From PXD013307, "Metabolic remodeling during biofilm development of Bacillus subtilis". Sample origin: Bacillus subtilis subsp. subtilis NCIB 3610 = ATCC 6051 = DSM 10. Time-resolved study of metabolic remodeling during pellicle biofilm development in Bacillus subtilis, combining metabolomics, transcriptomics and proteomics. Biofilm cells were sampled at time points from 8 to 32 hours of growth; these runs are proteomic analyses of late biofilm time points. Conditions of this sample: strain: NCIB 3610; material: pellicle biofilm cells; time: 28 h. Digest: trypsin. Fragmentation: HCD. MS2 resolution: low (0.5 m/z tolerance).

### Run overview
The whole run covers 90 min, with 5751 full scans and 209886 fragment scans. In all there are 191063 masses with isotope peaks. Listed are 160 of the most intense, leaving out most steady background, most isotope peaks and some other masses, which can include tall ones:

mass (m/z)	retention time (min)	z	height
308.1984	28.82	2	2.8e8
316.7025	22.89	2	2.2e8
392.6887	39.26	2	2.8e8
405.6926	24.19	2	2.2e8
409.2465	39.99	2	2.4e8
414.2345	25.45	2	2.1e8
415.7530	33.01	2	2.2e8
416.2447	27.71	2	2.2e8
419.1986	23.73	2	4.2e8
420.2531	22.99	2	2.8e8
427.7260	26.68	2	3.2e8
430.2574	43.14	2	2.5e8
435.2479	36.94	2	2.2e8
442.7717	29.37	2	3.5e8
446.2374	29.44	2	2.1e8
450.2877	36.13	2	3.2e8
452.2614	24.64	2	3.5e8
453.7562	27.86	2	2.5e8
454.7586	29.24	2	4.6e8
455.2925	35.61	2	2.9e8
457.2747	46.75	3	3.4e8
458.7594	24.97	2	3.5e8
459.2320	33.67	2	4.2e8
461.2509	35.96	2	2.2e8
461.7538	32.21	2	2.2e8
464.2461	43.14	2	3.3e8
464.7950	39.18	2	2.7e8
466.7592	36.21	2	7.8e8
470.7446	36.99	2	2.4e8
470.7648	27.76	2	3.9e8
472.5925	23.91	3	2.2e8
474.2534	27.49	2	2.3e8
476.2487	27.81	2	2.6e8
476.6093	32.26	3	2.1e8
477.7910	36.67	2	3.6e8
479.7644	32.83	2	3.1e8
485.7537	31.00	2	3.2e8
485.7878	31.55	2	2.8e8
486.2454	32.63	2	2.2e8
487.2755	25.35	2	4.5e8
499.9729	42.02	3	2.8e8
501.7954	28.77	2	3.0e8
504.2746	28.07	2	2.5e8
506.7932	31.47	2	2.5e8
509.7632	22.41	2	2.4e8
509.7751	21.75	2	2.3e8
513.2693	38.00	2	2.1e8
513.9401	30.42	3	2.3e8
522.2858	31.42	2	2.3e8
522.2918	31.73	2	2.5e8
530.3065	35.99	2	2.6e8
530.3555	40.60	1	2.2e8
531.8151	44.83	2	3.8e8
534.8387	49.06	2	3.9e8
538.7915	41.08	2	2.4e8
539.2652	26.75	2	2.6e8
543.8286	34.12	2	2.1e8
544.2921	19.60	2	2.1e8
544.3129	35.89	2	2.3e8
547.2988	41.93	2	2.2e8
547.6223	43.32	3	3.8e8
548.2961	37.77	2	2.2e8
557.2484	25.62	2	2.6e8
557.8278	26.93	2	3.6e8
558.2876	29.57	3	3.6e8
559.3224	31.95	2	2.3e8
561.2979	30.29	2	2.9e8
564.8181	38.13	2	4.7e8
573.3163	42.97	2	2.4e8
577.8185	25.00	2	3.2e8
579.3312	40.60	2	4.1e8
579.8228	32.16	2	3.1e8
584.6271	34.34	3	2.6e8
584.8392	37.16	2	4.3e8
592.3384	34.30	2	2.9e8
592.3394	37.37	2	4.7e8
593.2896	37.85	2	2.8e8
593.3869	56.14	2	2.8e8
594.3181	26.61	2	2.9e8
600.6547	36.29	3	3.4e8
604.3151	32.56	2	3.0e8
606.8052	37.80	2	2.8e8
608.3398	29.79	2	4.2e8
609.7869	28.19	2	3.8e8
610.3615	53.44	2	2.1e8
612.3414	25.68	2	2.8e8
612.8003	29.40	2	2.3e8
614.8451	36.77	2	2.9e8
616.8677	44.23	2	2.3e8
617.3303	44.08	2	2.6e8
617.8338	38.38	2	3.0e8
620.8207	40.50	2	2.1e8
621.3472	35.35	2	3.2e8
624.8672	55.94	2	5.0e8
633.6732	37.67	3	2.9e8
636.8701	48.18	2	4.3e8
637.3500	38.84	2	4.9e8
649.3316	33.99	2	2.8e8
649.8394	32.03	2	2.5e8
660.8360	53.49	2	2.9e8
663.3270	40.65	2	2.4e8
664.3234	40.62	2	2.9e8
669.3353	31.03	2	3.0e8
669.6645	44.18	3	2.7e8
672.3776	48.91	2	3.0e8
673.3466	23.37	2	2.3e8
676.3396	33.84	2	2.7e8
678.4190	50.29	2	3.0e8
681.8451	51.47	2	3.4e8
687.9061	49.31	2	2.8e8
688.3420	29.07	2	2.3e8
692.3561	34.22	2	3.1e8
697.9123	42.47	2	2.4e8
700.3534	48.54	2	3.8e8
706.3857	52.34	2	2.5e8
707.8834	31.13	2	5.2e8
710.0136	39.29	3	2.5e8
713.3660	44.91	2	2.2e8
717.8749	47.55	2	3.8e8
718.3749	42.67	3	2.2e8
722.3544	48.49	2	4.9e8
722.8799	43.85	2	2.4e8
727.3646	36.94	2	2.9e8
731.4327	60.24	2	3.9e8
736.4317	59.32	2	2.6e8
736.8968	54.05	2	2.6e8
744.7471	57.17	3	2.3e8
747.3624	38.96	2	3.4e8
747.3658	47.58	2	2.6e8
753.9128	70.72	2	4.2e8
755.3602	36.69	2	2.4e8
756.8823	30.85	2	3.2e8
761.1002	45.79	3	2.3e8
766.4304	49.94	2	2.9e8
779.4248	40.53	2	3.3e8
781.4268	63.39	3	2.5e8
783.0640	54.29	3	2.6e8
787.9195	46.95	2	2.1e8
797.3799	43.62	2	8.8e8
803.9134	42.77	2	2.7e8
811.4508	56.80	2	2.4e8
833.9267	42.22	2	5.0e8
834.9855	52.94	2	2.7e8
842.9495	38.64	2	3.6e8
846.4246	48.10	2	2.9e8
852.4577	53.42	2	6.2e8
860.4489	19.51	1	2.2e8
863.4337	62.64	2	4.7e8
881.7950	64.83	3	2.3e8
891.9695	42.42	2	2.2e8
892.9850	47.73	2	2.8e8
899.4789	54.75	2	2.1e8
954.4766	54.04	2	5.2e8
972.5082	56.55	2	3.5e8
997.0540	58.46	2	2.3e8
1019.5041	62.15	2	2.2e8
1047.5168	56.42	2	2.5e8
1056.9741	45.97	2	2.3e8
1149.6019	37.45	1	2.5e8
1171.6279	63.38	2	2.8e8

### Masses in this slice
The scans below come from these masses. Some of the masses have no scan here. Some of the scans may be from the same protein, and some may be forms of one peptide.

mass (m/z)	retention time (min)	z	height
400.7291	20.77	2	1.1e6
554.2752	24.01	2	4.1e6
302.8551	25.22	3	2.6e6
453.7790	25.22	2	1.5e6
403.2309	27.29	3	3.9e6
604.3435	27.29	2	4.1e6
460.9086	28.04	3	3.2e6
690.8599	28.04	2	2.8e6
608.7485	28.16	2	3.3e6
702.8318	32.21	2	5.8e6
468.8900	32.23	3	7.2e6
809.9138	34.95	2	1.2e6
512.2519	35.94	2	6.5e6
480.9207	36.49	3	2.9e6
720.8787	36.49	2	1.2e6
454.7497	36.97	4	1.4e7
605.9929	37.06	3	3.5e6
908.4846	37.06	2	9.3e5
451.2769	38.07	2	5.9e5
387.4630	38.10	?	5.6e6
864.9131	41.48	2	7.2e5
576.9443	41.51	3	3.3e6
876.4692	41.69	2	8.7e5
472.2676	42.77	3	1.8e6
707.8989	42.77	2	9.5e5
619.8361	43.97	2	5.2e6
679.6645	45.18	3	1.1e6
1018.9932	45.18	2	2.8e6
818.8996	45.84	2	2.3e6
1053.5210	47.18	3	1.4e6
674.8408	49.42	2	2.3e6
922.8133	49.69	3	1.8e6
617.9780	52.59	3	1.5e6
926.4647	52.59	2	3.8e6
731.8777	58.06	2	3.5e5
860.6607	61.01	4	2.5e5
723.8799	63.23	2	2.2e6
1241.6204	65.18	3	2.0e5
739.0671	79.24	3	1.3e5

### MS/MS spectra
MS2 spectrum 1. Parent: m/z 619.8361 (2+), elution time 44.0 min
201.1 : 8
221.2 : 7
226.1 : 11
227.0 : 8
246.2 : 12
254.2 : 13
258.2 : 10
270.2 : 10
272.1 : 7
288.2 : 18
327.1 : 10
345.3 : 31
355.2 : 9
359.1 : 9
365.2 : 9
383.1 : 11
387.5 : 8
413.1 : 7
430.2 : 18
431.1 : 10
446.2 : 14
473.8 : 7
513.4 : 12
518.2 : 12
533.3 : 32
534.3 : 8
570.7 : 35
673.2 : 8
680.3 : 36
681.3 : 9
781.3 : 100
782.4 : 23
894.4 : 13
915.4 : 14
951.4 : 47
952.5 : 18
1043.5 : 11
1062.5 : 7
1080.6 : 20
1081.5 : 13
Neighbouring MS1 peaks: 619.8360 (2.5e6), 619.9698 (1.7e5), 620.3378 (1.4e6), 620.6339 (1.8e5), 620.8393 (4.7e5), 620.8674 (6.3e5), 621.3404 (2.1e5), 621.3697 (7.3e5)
Peptide: SAEGITFSSLVK (firm)
Assignments: {"246.2": "y2", "359.1": "y3", "446.2": "y4", "533.3": "y5", "680.3": "y6", "781.3": "y7", "894.4": "y8", "951.4": "y9", "1080.6": "y10", "288.2": "b3", "345.3": "b4", "1062.5": "y10-H2O", "270.2": "b3-H2O", "327.1": "b4-H2O", "430.2": "a5", "534.3": "y5 13C", "681.3": "y6 13C", "782.4": "y7 13C", "952.5": "y9 13C", "1081.5": "y10 13C"}

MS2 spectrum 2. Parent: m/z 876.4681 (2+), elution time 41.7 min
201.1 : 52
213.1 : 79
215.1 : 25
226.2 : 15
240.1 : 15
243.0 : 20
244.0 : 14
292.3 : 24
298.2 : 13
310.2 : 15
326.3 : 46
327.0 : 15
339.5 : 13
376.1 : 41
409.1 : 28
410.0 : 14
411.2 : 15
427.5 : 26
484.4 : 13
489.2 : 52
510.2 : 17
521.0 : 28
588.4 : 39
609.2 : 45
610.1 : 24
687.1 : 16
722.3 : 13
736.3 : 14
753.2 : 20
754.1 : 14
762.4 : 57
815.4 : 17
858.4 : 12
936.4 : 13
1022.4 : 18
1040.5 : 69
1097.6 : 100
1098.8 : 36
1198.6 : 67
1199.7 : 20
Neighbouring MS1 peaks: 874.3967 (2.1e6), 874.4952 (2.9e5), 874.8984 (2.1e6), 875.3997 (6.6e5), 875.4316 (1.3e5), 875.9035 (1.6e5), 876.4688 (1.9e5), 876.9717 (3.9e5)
Peptide: EVPDLTGPQQVVLSNR (firm)
Assignments: {"376.1": "y3", "489.2": "y4", "588.4": "y5", "815.4": "y7", "1040.5": "y9", "521.0": "y9^2", "1097.6": "y10", "1198.6": "y11", "762.4": "y14^2", "326.3": "b3", "1022.4": "y9-H2O", "201.1": "a2", "298.2": "a3", "1098.8": "y10 13C", "1199.7": "y11 13C"}

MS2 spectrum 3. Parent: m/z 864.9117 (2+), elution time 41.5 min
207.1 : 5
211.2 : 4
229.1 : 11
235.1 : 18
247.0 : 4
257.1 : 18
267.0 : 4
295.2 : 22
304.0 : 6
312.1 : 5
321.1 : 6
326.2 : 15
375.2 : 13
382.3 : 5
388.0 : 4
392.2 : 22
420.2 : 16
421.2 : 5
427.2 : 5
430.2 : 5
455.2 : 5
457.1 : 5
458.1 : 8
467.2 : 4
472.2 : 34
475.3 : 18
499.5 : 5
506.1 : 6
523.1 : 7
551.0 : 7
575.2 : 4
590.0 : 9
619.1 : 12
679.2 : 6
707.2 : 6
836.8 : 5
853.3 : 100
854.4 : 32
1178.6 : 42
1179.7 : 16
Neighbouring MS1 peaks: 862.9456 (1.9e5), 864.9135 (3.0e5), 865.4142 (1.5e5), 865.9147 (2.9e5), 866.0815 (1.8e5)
Peptide: AGGAYMPLDPHFPAER (firm)
Assignments: {"304.0": "y2", "375.2": "y3", "472.2": "y4", "619.1": "y5", "853.3": "y7", "1178.6": "y10", "590.0": "y10^2", "257.1": "b4", "420.2": "b5", "551.0": "b6", "455.2": "y4-NH3", "229.1": "a4", "392.2": "a5", "523.1": "a6", "421.2": "b5 13C", "854.4": "y7 13C", "1179.7": "y10 13C"}

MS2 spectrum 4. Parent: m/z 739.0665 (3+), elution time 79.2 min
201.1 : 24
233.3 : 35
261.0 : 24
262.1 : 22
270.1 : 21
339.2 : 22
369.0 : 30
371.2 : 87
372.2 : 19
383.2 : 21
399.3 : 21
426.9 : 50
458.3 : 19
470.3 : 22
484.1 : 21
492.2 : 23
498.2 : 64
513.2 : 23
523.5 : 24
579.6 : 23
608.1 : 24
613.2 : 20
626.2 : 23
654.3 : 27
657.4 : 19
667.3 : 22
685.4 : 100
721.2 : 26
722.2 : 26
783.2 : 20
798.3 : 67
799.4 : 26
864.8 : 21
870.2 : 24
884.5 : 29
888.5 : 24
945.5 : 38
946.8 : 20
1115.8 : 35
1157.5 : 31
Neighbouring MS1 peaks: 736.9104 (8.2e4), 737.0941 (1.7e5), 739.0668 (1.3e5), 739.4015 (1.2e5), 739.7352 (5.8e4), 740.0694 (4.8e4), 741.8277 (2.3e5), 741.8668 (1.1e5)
Peptide: PSAIDGIESMVGLFINTVPVR (firm)
Assignments: {"371.2": "y3", "470.3": "y4", "685.4": "y6", "798.3": "y7", "945.5": "y8", "1115.8": "y10", "608.1": "y11^2", "484.1": "b5", "654.3": "b7", "783.2": "b8", "1157.5": "b12", "579.6": "b12^2", "667.3": "y6-H2O", "492.2": "b10-H2O^2", "513.2": "a6", "372.2": "y3 13C", "799.4": "y7 13C"}

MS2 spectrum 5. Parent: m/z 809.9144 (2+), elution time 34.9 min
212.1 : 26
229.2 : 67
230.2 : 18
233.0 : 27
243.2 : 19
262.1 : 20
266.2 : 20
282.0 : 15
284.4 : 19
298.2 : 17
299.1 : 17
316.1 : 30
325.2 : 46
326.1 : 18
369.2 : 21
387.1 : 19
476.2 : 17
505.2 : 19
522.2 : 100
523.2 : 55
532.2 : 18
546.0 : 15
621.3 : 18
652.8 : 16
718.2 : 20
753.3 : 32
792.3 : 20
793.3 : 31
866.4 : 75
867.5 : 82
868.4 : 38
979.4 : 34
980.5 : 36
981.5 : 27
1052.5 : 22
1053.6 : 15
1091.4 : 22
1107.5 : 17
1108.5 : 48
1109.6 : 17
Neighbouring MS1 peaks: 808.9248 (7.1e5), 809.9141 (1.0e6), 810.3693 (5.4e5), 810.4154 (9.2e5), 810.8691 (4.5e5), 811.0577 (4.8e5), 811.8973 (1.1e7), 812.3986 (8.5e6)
Peptide: NNSPVQLGSTVPYSR (firm)
Assignments: {"262.1": "y2", "522.2": "y4", "621.3": "y5", "866.4": "y8", "979.4": "y9", "1107.5": "y10", "652.8": "y12^2", "229.2": "b2", "316.1": "b3", "753.3": "b7", "505.2": "y4-NH3", "212.1": "b2-NH3", "298.2": "b3-H2O", "980.5": "b10-H2O", "792.3": "b8-H2O or y7-NH3", "981.5": "b10-H2O 13C"}

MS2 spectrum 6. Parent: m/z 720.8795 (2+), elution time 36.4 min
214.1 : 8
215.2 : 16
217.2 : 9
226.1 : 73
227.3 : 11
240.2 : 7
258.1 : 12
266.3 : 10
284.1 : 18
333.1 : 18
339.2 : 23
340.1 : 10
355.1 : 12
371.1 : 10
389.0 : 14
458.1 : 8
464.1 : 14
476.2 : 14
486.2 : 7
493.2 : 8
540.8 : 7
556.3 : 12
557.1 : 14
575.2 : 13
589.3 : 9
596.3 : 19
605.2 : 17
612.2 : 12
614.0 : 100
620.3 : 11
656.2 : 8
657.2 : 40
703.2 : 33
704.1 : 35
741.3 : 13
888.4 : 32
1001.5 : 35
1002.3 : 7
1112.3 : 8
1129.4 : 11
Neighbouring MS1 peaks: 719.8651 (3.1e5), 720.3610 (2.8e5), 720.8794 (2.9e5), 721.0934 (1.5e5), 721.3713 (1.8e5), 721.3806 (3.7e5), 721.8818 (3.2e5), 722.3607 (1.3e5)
Peptide: TIPQLFEEQAHK (firm)
Assignments: {"355.1": "y3", "612.2": "y5", "741.3": "y6", "371.1": "y6^2", "888.4": "y7", "1001.5": "y8", "1129.4": "y9", "614.0": "y10^2", "215.2": "b2", "1112.3": "y9-NH3", "556.3": "y9-H2O^2", "284.1": "y2 or a3", "1002.3": "y8 13C"}

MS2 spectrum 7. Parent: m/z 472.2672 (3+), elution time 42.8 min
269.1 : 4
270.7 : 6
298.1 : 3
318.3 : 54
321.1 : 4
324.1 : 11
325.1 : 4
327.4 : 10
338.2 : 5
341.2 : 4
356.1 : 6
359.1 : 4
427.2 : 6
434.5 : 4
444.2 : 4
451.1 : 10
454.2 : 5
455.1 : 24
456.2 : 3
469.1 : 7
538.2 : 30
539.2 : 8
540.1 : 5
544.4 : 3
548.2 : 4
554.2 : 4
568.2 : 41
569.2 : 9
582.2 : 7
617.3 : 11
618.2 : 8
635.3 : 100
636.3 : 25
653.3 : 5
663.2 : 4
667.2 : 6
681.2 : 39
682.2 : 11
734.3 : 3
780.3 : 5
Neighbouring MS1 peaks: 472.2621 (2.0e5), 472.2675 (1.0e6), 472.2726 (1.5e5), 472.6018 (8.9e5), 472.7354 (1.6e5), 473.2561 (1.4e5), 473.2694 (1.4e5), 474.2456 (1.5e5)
Peptide: VSHMIIVPSLYR (tentative) / VSHMLIVPSLYR (tentative)
Leucine and isoleucine cannot be told apart here.
Assignments (top candidate): {"338.2": "y2", "451.1": "y3", "538.2": "y4", "635.3": "y5", "318.3": "y5^2", "734.3": "y6", "324.1": "b3", "455.1": "b4", "568.2": "b5", "681.2": "b6", "341.2": "b6^2", "780.3": "b7", "617.3": "y5-H2O", "456.2": "b4 13C", "569.2": "b5 13C", "636.3": "y5 13C", "682.2": "b6 13C"}

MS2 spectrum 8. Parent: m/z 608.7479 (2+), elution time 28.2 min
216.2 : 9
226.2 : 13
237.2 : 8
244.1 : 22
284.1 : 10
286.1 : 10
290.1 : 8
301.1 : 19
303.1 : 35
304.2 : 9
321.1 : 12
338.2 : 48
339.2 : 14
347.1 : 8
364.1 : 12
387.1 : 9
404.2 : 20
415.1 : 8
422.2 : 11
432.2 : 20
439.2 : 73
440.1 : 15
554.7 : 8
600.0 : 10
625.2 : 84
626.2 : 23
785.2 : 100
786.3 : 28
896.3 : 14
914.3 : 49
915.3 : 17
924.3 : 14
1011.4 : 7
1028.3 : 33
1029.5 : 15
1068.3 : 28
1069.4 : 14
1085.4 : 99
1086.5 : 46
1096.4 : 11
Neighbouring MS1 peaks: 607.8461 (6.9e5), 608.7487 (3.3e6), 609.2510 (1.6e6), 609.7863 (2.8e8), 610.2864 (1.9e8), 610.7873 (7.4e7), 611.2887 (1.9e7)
Peptide: MGNEC(cam)WTYR (firm)
Assignments: {"338.2": "y2", "439.2": "y3", "625.2": "y4", "785.2": "y5", "914.3": "y6", "1028.3": "y7", "1085.4": "y8", "303.1": "b3", "432.2": "b4", "321.1": "y2-NH3", "422.2": "y3-NH3", "896.3": "y6-H2O", "1011.4": "y7-NH3", "1068.3": "y8-NH3", "286.1": "b3-NH3", "415.1": "b4-NH3", "440.1": "y3 13C", "626.2": "y4 13C", "786.3": "y5 13C", "915.3": "y6 13C", "1029.5": "y7 13C", "1069.4": "y8-NH3 13C", "1086.5": "y8 13C"}

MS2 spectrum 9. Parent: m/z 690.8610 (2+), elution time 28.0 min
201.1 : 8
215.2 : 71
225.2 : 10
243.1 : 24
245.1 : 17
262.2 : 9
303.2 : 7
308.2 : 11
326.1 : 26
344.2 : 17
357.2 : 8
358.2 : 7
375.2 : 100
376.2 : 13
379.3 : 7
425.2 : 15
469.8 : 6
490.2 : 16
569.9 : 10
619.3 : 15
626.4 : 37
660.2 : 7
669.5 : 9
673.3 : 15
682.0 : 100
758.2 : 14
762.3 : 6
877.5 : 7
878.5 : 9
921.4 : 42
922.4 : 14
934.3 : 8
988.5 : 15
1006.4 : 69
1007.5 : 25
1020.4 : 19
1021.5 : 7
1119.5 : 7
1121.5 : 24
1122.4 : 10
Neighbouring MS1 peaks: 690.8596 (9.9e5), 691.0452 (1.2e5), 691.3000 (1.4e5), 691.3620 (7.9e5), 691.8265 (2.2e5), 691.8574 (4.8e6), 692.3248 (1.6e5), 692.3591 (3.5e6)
Peptide: ELTVYREDISR (firm)
Assignments: {"262.2": "y2", "375.2": "y3", "490.2": "y4", "619.3": "y5", "469.8": "y7^2", "569.9": "y9^2", "626.4": "y10^2", "243.1": "b2", "344.2": "b3", "762.3": "b6", "1006.4": "b8", "1119.5": "b9", "245.1": "y2-NH3", "357.2": "y3-H2O", "379.3": "y6-H2O^2", "921.4": "y7-NH3", "1020.4": "y8-NH3", "1121.5": "y9-NH3", "225.2": "b2-H2O", "326.1": "b3-H2O", "425.2": "b4-H2O", "988.5": "b8-H2O", "215.2": "a2", "682.0": "precursor-H2O^2", "376.2": "y3 13C", "922.4": "y7-NH3 13C", "1007.5": "b8 13C", "1021.5": "y8-NH3 13C", "1122.4": "y9-NH3 13C"}

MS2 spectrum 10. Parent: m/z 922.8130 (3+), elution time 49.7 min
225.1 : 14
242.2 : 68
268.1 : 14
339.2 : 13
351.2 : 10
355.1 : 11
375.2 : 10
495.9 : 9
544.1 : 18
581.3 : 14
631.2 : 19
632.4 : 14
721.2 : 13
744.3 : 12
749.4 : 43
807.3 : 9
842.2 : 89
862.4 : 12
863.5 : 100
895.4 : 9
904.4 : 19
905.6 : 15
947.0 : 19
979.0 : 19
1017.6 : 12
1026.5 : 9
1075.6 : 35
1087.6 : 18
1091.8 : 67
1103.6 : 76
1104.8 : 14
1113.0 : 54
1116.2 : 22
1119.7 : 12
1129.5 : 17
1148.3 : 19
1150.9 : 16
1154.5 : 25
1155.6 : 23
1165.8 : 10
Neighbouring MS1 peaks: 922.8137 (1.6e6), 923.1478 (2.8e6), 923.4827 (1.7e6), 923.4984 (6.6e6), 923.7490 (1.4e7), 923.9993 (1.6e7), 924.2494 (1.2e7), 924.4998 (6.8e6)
Peptide: VFVLHGNQMQPIGAAGELC(cam)ISGAGLAR (good)
Assignments: {"544.1": "y6", "631.2": "y7", "744.3": "y8", "904.4": "y9", "1017.6": "y10", "807.3": "y17^2", "895.4": "b8", "1026.5": "b9", "1129.5": "y11-NH3", "749.4": "b7-H2O or y16-H2O^2", "1154.5": "b10 or y23^2"}

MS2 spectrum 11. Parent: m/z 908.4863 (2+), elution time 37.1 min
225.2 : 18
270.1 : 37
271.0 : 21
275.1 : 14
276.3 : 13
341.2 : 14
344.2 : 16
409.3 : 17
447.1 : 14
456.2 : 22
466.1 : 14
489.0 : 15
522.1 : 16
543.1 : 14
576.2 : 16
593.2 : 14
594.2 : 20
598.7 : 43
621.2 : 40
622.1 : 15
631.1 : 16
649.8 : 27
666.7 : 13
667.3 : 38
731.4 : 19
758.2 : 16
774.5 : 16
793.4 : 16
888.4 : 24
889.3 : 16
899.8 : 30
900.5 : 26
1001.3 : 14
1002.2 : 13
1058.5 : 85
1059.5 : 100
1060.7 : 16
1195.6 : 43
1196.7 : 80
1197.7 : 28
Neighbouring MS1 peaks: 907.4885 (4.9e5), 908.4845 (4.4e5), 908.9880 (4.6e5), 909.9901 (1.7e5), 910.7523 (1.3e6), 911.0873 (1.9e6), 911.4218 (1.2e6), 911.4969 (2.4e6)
Peptide: GVLVDHHGIANTLQWR (good)
Assignments: {"888.4": "y7", "1001.3": "y8", "1058.5": "y9", "1195.6": "y10", "667.3": "y11^2", "270.1": "b3", "621.2": "b6", "344.2": "y2-NH3", "466.1": "b5-H2O", "341.2": "a4", "456.2": "a5", "593.2": "a6", "622.1": "b6 13C", "889.3": "y7 13C"}

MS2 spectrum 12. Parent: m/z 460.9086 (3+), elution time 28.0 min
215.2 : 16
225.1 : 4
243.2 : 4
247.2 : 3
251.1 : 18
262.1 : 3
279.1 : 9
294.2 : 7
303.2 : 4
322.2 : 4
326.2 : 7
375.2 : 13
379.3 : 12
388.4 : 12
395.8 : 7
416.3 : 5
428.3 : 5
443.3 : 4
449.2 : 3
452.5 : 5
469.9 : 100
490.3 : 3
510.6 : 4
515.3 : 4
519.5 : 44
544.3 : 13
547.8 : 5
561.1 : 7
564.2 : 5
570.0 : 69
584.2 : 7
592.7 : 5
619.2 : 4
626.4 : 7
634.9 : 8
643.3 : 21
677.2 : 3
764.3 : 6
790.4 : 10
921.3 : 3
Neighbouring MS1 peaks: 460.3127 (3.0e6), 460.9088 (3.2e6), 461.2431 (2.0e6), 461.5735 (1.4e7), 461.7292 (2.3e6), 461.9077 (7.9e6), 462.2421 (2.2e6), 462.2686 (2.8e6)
The same neutral mass as scan 9, at another charge and at about the same time. Shared peaks include that scan's b2, y2, y3, y4, y5, y7^2, y9^2 and y10^2.
Peptide: ELTVYREDISR (firm)
Assignments: {"262.1": "y2", "375.2": "y3", "490.3": "y4", "619.2": "y5", "388.4": "y6^2", "469.9": "y7^2", "519.5": "y8^2", "570.0": "y9^2", "626.4": "y10^2", "243.2": "b2", "443.3": "b4", "379.3": "y6-H2O^2", "225.1": "b2-H2O", "326.2": "b3-H2O", "215.2": "a2"}

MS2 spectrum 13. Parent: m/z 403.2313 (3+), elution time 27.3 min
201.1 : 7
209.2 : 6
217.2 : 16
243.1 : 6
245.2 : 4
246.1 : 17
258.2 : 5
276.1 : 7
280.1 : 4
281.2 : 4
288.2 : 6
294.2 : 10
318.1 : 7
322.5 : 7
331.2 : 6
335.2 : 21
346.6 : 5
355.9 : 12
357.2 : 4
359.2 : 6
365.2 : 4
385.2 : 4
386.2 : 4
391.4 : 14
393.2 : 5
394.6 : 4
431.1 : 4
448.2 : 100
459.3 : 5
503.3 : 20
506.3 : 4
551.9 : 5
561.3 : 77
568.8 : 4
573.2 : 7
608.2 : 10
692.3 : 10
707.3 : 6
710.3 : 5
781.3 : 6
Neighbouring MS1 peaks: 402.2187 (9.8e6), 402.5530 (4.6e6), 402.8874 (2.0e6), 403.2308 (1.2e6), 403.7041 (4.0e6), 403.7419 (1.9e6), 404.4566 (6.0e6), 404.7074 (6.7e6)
Peptide: ANQIAHALIEK (firm)
Assignments: {"276.1": "y2", "573.2": "y5", "710.3": "y6", "355.9": "y6^2", "781.3": "y7", "391.4": "y7^2", "448.2": "y8^2", "568.8": "y10^2", "318.1": "b6^2", "692.3": "y6-H2O", "503.3": "y9-NH3^2 or y9-H2O^2"}

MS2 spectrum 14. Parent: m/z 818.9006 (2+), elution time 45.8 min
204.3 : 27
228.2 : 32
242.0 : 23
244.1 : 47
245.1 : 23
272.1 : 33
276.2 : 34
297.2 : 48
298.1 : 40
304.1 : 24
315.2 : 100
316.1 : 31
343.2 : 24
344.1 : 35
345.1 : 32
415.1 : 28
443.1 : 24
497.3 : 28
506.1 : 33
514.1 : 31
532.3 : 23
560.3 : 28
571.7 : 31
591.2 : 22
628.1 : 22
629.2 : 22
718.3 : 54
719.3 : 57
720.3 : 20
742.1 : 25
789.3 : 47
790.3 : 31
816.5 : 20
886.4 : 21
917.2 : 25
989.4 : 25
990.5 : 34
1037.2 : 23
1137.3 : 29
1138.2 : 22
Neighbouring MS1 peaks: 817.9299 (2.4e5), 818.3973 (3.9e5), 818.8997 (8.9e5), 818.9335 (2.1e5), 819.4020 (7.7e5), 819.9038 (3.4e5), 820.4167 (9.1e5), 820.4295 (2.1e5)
Peptide: ADQVSFSLAPDMVEK (good)
Assignments: {"276.2": "y2", "506.1": "y4", "718.3": "y6", "789.3": "y7", "989.4": "y9", "315.2": "b3", "297.2": "b3-H2O"}

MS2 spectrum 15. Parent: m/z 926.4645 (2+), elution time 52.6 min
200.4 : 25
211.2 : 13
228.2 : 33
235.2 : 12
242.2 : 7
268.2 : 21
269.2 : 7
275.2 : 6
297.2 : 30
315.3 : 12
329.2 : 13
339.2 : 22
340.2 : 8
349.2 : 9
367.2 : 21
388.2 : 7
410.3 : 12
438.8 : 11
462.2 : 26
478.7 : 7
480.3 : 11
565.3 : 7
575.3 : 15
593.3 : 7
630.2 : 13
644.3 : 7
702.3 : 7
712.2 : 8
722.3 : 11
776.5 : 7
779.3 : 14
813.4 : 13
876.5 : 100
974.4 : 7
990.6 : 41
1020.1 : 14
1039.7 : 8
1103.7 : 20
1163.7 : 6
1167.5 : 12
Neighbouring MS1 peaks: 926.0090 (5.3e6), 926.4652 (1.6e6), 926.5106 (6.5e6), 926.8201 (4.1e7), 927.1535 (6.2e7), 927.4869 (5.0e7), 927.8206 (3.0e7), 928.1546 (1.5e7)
Peptide: LADQEQQTLIDAFMTK (good)
Assignments: {"712.2": "y6", "1039.7": "y9", "1167.5": "y10", "813.4": "b7", "575.3": "y10-H2O^2", "410.3": "b4-H2O"}

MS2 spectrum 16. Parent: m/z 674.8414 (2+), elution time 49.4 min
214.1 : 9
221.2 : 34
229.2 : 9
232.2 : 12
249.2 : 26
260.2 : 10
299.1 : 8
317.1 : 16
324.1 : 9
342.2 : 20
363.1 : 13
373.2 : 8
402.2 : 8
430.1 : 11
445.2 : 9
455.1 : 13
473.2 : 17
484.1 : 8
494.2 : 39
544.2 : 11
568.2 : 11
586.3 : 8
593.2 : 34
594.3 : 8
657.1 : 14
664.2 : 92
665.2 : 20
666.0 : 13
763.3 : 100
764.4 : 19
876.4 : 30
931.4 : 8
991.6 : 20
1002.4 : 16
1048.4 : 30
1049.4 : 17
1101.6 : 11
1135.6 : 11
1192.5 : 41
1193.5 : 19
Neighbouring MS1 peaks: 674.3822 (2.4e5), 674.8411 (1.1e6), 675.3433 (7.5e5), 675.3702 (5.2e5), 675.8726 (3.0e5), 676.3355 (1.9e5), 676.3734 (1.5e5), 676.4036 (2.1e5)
Peptide: GVGSGDIVAVMMGR (firm)
Assignments: {"232.2": "y2", "363.1": "y3", "494.2": "y4", "593.2": "y5", "664.2": "y6", "763.3": "y7", "876.4": "y8", "1048.4": "y10", "1135.6": "y11", "1192.5": "y12", "214.1": "b3", "473.2": "b6", "586.3": "b7", "455.1": "b6-H2O", "445.2": "a6", "568.2": "b7-H2O or y11^2", "594.3": "y5 13C", "665.2": "y6 13C", "764.4": "y7 13C", "1049.4": "y10 13C", "1193.5": "y12 13C"}

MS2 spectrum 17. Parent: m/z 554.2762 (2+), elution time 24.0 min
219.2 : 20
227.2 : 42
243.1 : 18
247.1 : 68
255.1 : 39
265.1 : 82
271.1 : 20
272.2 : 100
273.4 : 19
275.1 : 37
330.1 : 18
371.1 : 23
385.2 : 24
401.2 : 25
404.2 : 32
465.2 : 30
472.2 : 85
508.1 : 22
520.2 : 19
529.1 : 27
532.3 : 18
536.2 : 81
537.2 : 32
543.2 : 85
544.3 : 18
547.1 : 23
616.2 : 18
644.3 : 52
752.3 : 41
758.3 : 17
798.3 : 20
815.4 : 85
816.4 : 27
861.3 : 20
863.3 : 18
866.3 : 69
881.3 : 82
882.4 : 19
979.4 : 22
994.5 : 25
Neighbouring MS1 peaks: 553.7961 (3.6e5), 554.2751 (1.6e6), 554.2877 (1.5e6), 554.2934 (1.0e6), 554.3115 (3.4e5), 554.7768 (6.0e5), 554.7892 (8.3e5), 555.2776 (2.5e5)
Peptide: EYGNTASIPR (firm)
Assignments: {"272.2": "y2", "385.2": "y3", "472.2": "y4", "543.2": "y5", "644.3": "y6", "758.3": "y7", "815.4": "y8", "255.1": "y2-NH3", "798.3": "y8-NH3", "275.1": "b2-H2O", "547.1": "b5-H2O", "265.1": "a2", "544.3": "y5 13C", "816.4": "y8 13C"}

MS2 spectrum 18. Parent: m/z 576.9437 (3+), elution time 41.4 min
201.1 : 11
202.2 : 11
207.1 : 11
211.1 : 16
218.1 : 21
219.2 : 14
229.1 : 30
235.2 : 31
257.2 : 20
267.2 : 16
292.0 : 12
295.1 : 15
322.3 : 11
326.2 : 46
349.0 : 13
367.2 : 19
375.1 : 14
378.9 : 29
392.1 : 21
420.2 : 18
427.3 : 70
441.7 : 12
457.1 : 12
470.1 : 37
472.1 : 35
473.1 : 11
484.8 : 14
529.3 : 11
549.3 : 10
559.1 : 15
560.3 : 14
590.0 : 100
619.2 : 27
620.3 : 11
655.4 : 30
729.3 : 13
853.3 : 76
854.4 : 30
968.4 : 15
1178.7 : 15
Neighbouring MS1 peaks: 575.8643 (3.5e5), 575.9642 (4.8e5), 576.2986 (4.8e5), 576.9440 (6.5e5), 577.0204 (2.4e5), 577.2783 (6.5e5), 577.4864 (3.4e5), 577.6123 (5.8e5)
The same neutral mass as scan 3, in a different charge state and at about the same time. Recurring here: that scan's b4, b5, y3, y4, y5, y7, y10 and y10^2.
Peptide: AGGAYMPLDPHFPAER (firm)
Assignments: {"375.1": "y3", "472.1": "y4", "619.2": "y5", "378.9": "y6^2", "853.3": "y7", "427.3": "y7^2", "968.4": "y8", "484.8": "y8^2", "1178.7": "y10", "590.0": "y10^2", "655.4": "y11^2", "257.2": "b4", "420.2": "b5", "229.1": "a4", "392.1": "a5", "473.1": "y4 13C", "620.3": "y5 13C", "854.4": "y7 13C"}

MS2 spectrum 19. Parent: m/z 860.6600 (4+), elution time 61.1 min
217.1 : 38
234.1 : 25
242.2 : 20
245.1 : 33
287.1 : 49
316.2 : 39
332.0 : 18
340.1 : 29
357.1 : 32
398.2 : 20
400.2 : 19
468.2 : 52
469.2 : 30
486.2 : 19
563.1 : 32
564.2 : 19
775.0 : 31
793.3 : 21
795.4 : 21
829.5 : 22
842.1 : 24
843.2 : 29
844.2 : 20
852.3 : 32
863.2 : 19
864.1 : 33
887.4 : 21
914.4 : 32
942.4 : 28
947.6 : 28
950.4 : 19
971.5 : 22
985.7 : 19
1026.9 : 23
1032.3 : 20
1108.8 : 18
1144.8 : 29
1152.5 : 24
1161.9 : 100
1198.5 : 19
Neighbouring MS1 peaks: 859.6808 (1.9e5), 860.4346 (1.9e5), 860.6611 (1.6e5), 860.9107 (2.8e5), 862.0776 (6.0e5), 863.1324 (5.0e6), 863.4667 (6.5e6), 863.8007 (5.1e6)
Peptide: AQSAQIQDIYPLSHMQEGMLFHSLMDFSSK (good)
Assignments: {"234.1": "y2", "468.2": "y4", "914.4": "y8", "1198.5": "y10", "1161.9": "y20^2", "775.0": "y20^3", "287.1": "b3", "486.2": "b5", "971.5": "b17^2", "217.1": "y2-NH3", "340.1": "b4-H2O", "985.7": "y25^3 or b26-H2O^3"}

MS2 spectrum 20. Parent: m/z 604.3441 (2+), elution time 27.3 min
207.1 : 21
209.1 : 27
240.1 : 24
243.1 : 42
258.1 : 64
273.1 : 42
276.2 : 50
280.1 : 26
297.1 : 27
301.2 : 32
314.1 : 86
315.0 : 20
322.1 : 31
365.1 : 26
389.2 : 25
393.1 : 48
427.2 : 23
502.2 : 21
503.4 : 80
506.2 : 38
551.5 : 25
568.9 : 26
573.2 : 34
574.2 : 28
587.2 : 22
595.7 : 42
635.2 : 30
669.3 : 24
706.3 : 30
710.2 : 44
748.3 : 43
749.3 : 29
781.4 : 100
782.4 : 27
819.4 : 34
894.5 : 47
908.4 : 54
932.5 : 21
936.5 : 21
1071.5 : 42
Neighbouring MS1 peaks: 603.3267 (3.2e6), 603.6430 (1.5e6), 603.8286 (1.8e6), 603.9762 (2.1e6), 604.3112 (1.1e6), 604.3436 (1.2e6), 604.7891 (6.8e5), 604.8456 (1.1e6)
The same neutral mass as scan 13, in a different charge state and at about the same time. Shared peaks include that scan's y2, y5, y6, y7 and y10^2.
Peptide: ANQIAHALIEK (firm)
Assignments: {"276.2": "y2", "389.2": "y3", "502.2": "y4", "573.2": "y5", "710.2": "y6", "781.4": "y7", "894.5": "y8", "568.9": "y10^2", "314.1": "b3", "427.2": "b4", "635.2": "b6", "706.3": "b7", "819.4": "b8", "932.5": "b9", "258.1": "y2-H2O", "297.1": "b3-NH3", "782.4": "y7 13C"}

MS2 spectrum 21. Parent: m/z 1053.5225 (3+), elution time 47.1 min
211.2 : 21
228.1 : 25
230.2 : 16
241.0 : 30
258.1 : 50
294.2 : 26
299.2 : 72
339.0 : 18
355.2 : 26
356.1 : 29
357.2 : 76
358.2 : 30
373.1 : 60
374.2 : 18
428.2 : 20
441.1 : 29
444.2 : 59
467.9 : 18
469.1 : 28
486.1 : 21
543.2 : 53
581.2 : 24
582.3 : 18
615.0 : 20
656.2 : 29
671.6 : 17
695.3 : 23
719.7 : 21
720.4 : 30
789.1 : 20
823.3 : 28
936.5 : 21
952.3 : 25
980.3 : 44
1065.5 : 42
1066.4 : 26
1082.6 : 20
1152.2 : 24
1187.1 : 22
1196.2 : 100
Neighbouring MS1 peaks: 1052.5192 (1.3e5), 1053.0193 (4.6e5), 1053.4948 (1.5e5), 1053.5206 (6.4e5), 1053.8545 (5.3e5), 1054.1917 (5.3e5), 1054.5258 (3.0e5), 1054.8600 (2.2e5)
Peptide: AVQEDILSSEQHGYYPLYEIQNHSPLK (firm)
Assignments: {"357.2": "y3", "444.2": "y4", "581.2": "y5", "695.3": "y6", "823.3": "y7", "936.5": "y8", "1065.5": "y9", "615.0": "y10^2", "980.3": "y16^2", "1152.2": "y19^2", "299.2": "b3", "428.2": "b4", "543.2": "b5", "656.2": "b6", "1066.4": "y9 13C"}

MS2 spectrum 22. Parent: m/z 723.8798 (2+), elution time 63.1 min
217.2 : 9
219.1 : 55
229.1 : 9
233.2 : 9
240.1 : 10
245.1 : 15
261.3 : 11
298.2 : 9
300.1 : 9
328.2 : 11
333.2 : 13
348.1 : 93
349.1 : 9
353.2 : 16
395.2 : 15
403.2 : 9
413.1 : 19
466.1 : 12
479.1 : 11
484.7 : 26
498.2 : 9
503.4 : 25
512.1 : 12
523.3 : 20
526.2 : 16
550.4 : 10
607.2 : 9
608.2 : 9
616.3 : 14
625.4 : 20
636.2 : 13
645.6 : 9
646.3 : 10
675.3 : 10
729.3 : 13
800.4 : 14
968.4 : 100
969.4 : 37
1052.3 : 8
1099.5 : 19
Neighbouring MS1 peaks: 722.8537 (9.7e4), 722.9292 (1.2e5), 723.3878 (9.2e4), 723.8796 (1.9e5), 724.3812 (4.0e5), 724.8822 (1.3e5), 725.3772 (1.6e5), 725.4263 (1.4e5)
Peptide: SMEMPAALLGIWK (firm)
Assignments: {"333.2": "y2", "503.4": "y4", "616.3": "y5", "729.3": "y6", "800.4": "y7", "968.4": "y9", "484.7": "y9^2", "1099.5": "y10", "550.4": "y10^2", "219.1": "b2", "348.1": "b3", "479.1": "b4", "969.4": "y9 13C"}

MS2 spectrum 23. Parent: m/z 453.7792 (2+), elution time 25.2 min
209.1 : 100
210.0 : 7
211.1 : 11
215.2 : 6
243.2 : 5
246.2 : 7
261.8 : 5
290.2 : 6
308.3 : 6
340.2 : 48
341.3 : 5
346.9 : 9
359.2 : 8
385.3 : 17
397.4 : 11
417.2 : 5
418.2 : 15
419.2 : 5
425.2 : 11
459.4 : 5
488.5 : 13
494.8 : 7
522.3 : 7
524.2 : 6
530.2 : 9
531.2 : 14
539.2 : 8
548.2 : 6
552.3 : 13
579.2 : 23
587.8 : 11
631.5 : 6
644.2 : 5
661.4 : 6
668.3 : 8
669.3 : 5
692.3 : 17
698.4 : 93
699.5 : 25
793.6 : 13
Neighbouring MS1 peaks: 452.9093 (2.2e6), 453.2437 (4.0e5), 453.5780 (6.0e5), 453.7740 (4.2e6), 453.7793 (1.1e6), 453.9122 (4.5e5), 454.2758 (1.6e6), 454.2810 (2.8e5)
Peptide: ITIGHPIR (good)
Assignments: {"579.2": "y5", "290.2": "y5^2", "692.3": "y6", "346.9": "y6^2", "793.6": "y7", "397.4": "y7^2", "215.2": "b2", "385.3": "y3 or b4"}

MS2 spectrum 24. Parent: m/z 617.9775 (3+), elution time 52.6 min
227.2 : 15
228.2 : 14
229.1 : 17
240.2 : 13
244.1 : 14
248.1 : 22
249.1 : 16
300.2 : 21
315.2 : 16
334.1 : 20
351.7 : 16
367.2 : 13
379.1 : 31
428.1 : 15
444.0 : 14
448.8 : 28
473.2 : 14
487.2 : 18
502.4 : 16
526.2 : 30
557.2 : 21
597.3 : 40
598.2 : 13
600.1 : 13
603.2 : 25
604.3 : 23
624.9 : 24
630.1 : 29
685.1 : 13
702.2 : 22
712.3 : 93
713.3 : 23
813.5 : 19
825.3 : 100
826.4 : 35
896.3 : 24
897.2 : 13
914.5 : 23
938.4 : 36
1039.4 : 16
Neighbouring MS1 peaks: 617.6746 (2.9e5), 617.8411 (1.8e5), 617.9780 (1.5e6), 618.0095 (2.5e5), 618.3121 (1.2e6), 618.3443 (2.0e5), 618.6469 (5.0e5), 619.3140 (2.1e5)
Peptide: LADQEQQTLIDAFMTK (firm)
Assignments: {"248.1": "y2", "379.1": "y3", "526.2": "y4", "597.3": "y5", "712.3": "y6", "825.3": "y7", "938.4": "y8", "1039.4": "y9", "300.2": "b3", "428.1": "b4", "557.2": "b5", "914.5": "b8", "448.8": "b8-H2O^2", "598.2": "y5 13C", "713.3": "y6 13C", "826.4": "y7 13C"}

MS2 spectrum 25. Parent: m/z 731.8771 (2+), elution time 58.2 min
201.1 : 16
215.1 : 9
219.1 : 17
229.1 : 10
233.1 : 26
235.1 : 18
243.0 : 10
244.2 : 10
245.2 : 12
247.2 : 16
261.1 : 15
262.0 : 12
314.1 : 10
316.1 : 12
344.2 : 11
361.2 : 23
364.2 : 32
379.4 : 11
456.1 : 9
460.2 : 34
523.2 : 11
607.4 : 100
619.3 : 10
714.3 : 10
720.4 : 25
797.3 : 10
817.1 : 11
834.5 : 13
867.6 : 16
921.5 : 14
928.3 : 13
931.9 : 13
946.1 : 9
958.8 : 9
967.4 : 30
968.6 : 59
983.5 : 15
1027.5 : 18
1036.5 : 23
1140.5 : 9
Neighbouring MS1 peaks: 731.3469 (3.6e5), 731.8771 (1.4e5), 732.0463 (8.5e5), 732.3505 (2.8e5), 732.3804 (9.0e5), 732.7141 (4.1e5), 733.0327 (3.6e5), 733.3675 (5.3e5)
Compared with scan 22, this peptide measures about 15.99 Da heavier. Recurring here: that scan's y9. Shifted by that mass: scan 22's b2 to 235.1, b3 to 364.2.
Peptide: SM(ox)EMPAALLGIWK (fair) / SMEM(ox)PAALLGIWK (speculative)
The site of the modification is ambiguous.
Assignments (top candidate): {"968.6": "y9", "235.1": "b2", "364.2": "b3"}

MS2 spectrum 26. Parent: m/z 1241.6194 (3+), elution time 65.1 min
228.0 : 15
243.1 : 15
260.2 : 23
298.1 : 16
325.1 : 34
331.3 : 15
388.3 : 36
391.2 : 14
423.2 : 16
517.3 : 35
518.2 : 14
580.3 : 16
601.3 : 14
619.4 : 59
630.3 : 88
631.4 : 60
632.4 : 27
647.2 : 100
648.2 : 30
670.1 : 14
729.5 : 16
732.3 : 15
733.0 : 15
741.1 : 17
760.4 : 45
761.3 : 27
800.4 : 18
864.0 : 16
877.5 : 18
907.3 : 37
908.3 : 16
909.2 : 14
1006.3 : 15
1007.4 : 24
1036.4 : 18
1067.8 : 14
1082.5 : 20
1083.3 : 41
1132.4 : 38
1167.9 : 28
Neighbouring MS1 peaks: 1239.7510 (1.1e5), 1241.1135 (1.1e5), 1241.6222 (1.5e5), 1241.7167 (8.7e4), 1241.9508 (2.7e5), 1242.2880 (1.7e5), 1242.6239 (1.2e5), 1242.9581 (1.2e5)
Peptide: (pyro)-QGLIDHIFVFENYPVQLHQALSVESENDEGALK (good)
Assignments: {"260.2": "y2", "331.3": "y3", "388.3": "y4", "517.3": "y5", "864.0": "y16^2", "1082.5": "y20^2", "647.2": "b6", "760.4": "b7", "907.3": "b8", "1067.8": "b18^2", "243.1": "y2-NH3", "630.3": "b6-NH3", "518.2": "y5 13C", "648.2": "b6 13C", "761.3": "b7 13C", "908.3": "b8 13C"}

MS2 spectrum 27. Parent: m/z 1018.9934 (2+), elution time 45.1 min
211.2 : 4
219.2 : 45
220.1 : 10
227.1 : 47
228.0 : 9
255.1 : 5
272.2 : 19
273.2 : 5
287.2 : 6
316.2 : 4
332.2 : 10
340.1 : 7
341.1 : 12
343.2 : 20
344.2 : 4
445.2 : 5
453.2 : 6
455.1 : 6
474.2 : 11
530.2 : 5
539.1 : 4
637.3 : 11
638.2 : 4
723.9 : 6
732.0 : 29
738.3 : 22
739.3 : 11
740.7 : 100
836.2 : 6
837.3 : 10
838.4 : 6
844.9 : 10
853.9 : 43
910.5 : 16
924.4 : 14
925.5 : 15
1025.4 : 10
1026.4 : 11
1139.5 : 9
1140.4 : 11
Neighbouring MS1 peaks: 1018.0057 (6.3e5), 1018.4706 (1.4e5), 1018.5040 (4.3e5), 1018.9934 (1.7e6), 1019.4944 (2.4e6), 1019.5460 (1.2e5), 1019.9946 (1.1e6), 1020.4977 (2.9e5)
Peptide: FALPEPENNTSVTYMAPR (firm)
Assignments: {"272.2": "y2", "343.2": "y3", "474.2": "y4", "738.3": "y6", "837.3": "y7", "924.4": "y8", "1025.4": "y9", "1139.5": "y10", "740.7": "y13^2", "853.9": "y15^2", "219.2": "b2", "332.2": "b3", "255.1": "y2-NH3", "530.2": "a5", "637.3": "y5 or b6-H2O", "739.3": "y6 13C", "838.4": "y7 13C"}

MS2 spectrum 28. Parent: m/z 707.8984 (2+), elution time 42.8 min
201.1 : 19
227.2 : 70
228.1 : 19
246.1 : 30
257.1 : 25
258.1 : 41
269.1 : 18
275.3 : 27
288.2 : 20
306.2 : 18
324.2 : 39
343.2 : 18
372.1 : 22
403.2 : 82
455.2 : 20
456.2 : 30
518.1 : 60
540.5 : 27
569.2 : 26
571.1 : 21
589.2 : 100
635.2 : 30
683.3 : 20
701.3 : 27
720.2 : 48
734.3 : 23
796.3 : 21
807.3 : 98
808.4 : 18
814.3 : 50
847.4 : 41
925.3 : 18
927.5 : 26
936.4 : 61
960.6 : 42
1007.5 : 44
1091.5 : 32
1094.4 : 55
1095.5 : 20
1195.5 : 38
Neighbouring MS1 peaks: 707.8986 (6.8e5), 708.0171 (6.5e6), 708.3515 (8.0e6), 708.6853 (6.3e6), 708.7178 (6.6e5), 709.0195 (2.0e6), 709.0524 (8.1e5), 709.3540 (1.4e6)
Peptide: VSHMIIVPSLYR (tentative) / VSHMLIVPSLYR (tentative)
Leucine and isoleucine cannot be told apart here.
Assignments (top candidate): {"635.2": "y5", "734.3": "y6", "847.4": "y7", "960.6": "y8", "1091.5": "y9", "324.2": "b3", "455.2": "b4", "306.2": "b3-H2O"}

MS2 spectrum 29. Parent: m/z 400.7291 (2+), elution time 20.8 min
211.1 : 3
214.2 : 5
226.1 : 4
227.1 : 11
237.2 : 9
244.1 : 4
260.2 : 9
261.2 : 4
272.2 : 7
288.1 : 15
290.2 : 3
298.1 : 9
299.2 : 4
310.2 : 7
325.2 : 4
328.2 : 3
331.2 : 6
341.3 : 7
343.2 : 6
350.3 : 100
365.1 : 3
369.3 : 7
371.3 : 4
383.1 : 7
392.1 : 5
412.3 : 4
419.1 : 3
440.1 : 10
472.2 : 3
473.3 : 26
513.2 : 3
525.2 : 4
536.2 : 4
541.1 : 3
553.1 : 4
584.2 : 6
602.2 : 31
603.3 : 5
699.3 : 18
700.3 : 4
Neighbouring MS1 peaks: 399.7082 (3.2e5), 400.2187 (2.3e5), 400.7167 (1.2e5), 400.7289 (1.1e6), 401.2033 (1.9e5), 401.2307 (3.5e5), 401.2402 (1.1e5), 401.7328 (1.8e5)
Peptide: TPEAAALK (fair)
Assignments: {"260.2": "y2", "331.2": "y3", "473.3": "y5", "237.2": "y5^2", "602.2": "y6", "699.3": "y7", "350.3": "y7^2", "328.2": "b3", "541.1": "b6", "584.2": "y6-H2O", "310.2": "b3-H2O", "513.2": "a6", "603.3": "y6 13C", "700.3": "y7 13C"}

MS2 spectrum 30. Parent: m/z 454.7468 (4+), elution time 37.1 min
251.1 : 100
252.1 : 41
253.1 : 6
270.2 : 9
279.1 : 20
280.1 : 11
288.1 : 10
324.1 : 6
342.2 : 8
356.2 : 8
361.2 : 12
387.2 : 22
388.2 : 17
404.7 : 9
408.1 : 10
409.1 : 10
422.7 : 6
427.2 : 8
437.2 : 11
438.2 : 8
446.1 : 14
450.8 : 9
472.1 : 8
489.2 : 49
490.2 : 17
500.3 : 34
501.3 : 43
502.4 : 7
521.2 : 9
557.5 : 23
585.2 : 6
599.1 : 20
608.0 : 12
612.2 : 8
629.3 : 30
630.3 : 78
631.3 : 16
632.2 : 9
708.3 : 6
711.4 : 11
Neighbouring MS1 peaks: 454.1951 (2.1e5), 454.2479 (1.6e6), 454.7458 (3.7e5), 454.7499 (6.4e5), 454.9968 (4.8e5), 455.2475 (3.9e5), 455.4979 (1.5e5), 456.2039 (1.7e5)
Peptide: GVLVDHHGIANTLQWR (firm)
Assignments: {"361.2": "y2", "489.2": "y3", "501.3": "y8^2", "270.2": "b3", "408.1": "b8^2", "500.3": "b10^2", "557.5": "b11^2", "608.0": "b12^2", "472.1": "y3-NH3", "585.2": "y4-NH3", "490.2": "y3 13C"}

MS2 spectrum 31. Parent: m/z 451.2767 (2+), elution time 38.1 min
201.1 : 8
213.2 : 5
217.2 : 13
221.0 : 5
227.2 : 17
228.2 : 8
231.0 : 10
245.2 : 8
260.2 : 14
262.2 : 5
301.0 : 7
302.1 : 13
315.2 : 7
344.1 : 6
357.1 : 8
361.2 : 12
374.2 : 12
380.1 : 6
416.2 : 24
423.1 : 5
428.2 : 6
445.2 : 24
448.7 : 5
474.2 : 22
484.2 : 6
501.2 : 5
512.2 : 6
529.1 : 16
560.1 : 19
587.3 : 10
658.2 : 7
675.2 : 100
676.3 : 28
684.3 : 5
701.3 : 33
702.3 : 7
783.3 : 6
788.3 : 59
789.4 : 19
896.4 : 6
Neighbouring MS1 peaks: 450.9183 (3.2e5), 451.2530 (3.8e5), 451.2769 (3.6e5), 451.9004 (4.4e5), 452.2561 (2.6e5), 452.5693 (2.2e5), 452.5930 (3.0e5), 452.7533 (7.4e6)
Peptide: SLNLLVSR (firm)
Assignments: {"262.2": "y2", "361.2": "y3", "474.2": "y4", "587.3": "y5", "701.3": "y6", "201.1": "b2", "315.2": "b3", "428.2": "b4", "344.1": "y3-NH3", "684.3": "y6-NH3", "702.3": "y6 13C"}

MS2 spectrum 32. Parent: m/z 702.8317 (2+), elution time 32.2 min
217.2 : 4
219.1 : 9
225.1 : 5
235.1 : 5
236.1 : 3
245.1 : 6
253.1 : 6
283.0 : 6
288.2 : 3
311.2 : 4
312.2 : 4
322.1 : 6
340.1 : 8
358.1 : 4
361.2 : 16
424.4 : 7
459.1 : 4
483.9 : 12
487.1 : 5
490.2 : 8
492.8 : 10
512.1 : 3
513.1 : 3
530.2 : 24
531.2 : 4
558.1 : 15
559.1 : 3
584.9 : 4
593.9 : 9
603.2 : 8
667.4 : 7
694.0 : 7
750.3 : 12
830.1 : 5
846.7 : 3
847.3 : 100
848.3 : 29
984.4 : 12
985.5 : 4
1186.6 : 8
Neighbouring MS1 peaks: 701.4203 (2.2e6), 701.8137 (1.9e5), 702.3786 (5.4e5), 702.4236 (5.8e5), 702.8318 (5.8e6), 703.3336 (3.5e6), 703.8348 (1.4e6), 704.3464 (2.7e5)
Peptide: AFSDHPFLEGER (firm)
Assignments: {"361.2": "y3", "490.2": "y4", "603.2": "y5", "750.3": "y6", "847.3": "y7", "424.4": "y7^2", "984.4": "y8", "492.8": "y8^2", "1186.6": "y10", "593.9": "y10^2", "667.4": "y11^2", "219.1": "b2", "558.1": "b5", "483.9": "y8-H2O^2", "584.9": "y10-H2O^2", "288.2": "b3-H2O", "530.2": "a5", "694.0": "precursor-H2O^2", "559.1": "b5 13C", "848.3": "y7 13C", "985.5": "y8 13C"}

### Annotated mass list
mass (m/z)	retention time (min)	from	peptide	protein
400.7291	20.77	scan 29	TPEAAALK (uncertain)	ppsB, if the peptide is right
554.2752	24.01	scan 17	EYGNTASIPR	ppsB
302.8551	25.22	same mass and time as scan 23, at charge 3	ITIGHPIR	ppsB
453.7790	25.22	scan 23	ITIGHPIR	ppsB
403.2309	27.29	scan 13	ANQIAHALIEK	ppsB
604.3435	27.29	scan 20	ANQIAHALIEK	ppsB
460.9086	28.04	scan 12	ELTVYREDISR	ppsB
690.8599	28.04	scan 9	ELTVYREDISR	ppsB
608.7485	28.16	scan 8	MGNEC(cam)WTYR	ppsB
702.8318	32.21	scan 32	AFSDHPFLEGER	ppsB
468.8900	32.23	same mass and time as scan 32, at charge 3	AFSDHPFLEGER	ppsB
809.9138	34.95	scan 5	NNSPVQLGSTVPYSR	ppsB
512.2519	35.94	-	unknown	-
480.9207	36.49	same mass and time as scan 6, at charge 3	TIPQLFEEQAHK	ppsB
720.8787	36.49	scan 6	TIPQLFEEQAHK	ppsB
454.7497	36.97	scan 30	GVLVDHHGIANTLQWR	ppsB
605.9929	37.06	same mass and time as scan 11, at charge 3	GVLVDHHGIANTLQWR	ppsB
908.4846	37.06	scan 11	GVLVDHHGIANTLQWR	ppsB
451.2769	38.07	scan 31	SLNLLVSR	ppsB
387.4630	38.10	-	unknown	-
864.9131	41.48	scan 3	AGGAYMPLDPHFPAER	ppsB
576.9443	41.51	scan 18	AGGAYMPLDPHFPAER	ppsB
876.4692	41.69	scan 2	EVPDLTGPQQVVLSNR	ppsB
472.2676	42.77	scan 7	VSHMIIVPSLYR (I or L uncertain)	ppsB
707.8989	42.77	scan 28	VSHMIIVPSLYR (I or L uncertain)	ppsB
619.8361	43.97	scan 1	SAEGITFSSLVK	ppsB
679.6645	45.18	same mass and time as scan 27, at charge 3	FALPEPENNTSVTYMAPR	ppsB
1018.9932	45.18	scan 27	FALPEPENNTSVTYMAPR	ppsB
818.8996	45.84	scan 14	ADQVSFSLAPDMVEK	ppsB
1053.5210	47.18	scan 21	AVQEDILSSEQHGYYPLYEIQNHSPLK	ppsB
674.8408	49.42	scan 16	GVGSGDIVAVMMGR	ppsB
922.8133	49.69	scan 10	VFVLHGNQMQPIGAAGELC(cam)ISGAGLAR	ppsB
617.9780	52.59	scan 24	LADQEQQTLIDAFMTK	ppsB
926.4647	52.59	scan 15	LADQEQQTLIDAFMTK	ppsB
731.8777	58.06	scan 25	SM(ox)EMPAALLGIWK (site uncertain)	ppsB
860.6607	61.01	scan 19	AQSAQIQDIYPLSHMQEGMLFHSLMDFSSK	ppsB
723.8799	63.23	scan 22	SMEMPAALLGIWK	ppsB
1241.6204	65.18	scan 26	(pyro)-QGLIDHIFVFENYPVQLHQALSVESENDEGALK	ppsB
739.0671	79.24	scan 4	PSAIDGIESMVGLFINTVPVR	ppsB

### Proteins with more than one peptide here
- Scans 1, 2, 3, 4, 5, 6, 7, 8, 9, 10, 11, 12, 13, 14, 15, 16, 17, 18, 19, 20, 21, 22, 23, 24, 25, 26, 27, 28, 30, 31 and 32: 24 peptides of Plipastatin synthase subunit B (ppsB, P39846). These scans cover residues 2-31, 53-60, 71-113, 171-185, 208-217, 229-243, 286-306, 309-380, 470-481, 490-498, 504-557, 624-639, 699-710, 776-783, 787-813, 825-836 and 950-967 of its 2560 residues. Scan 29 may belong here too.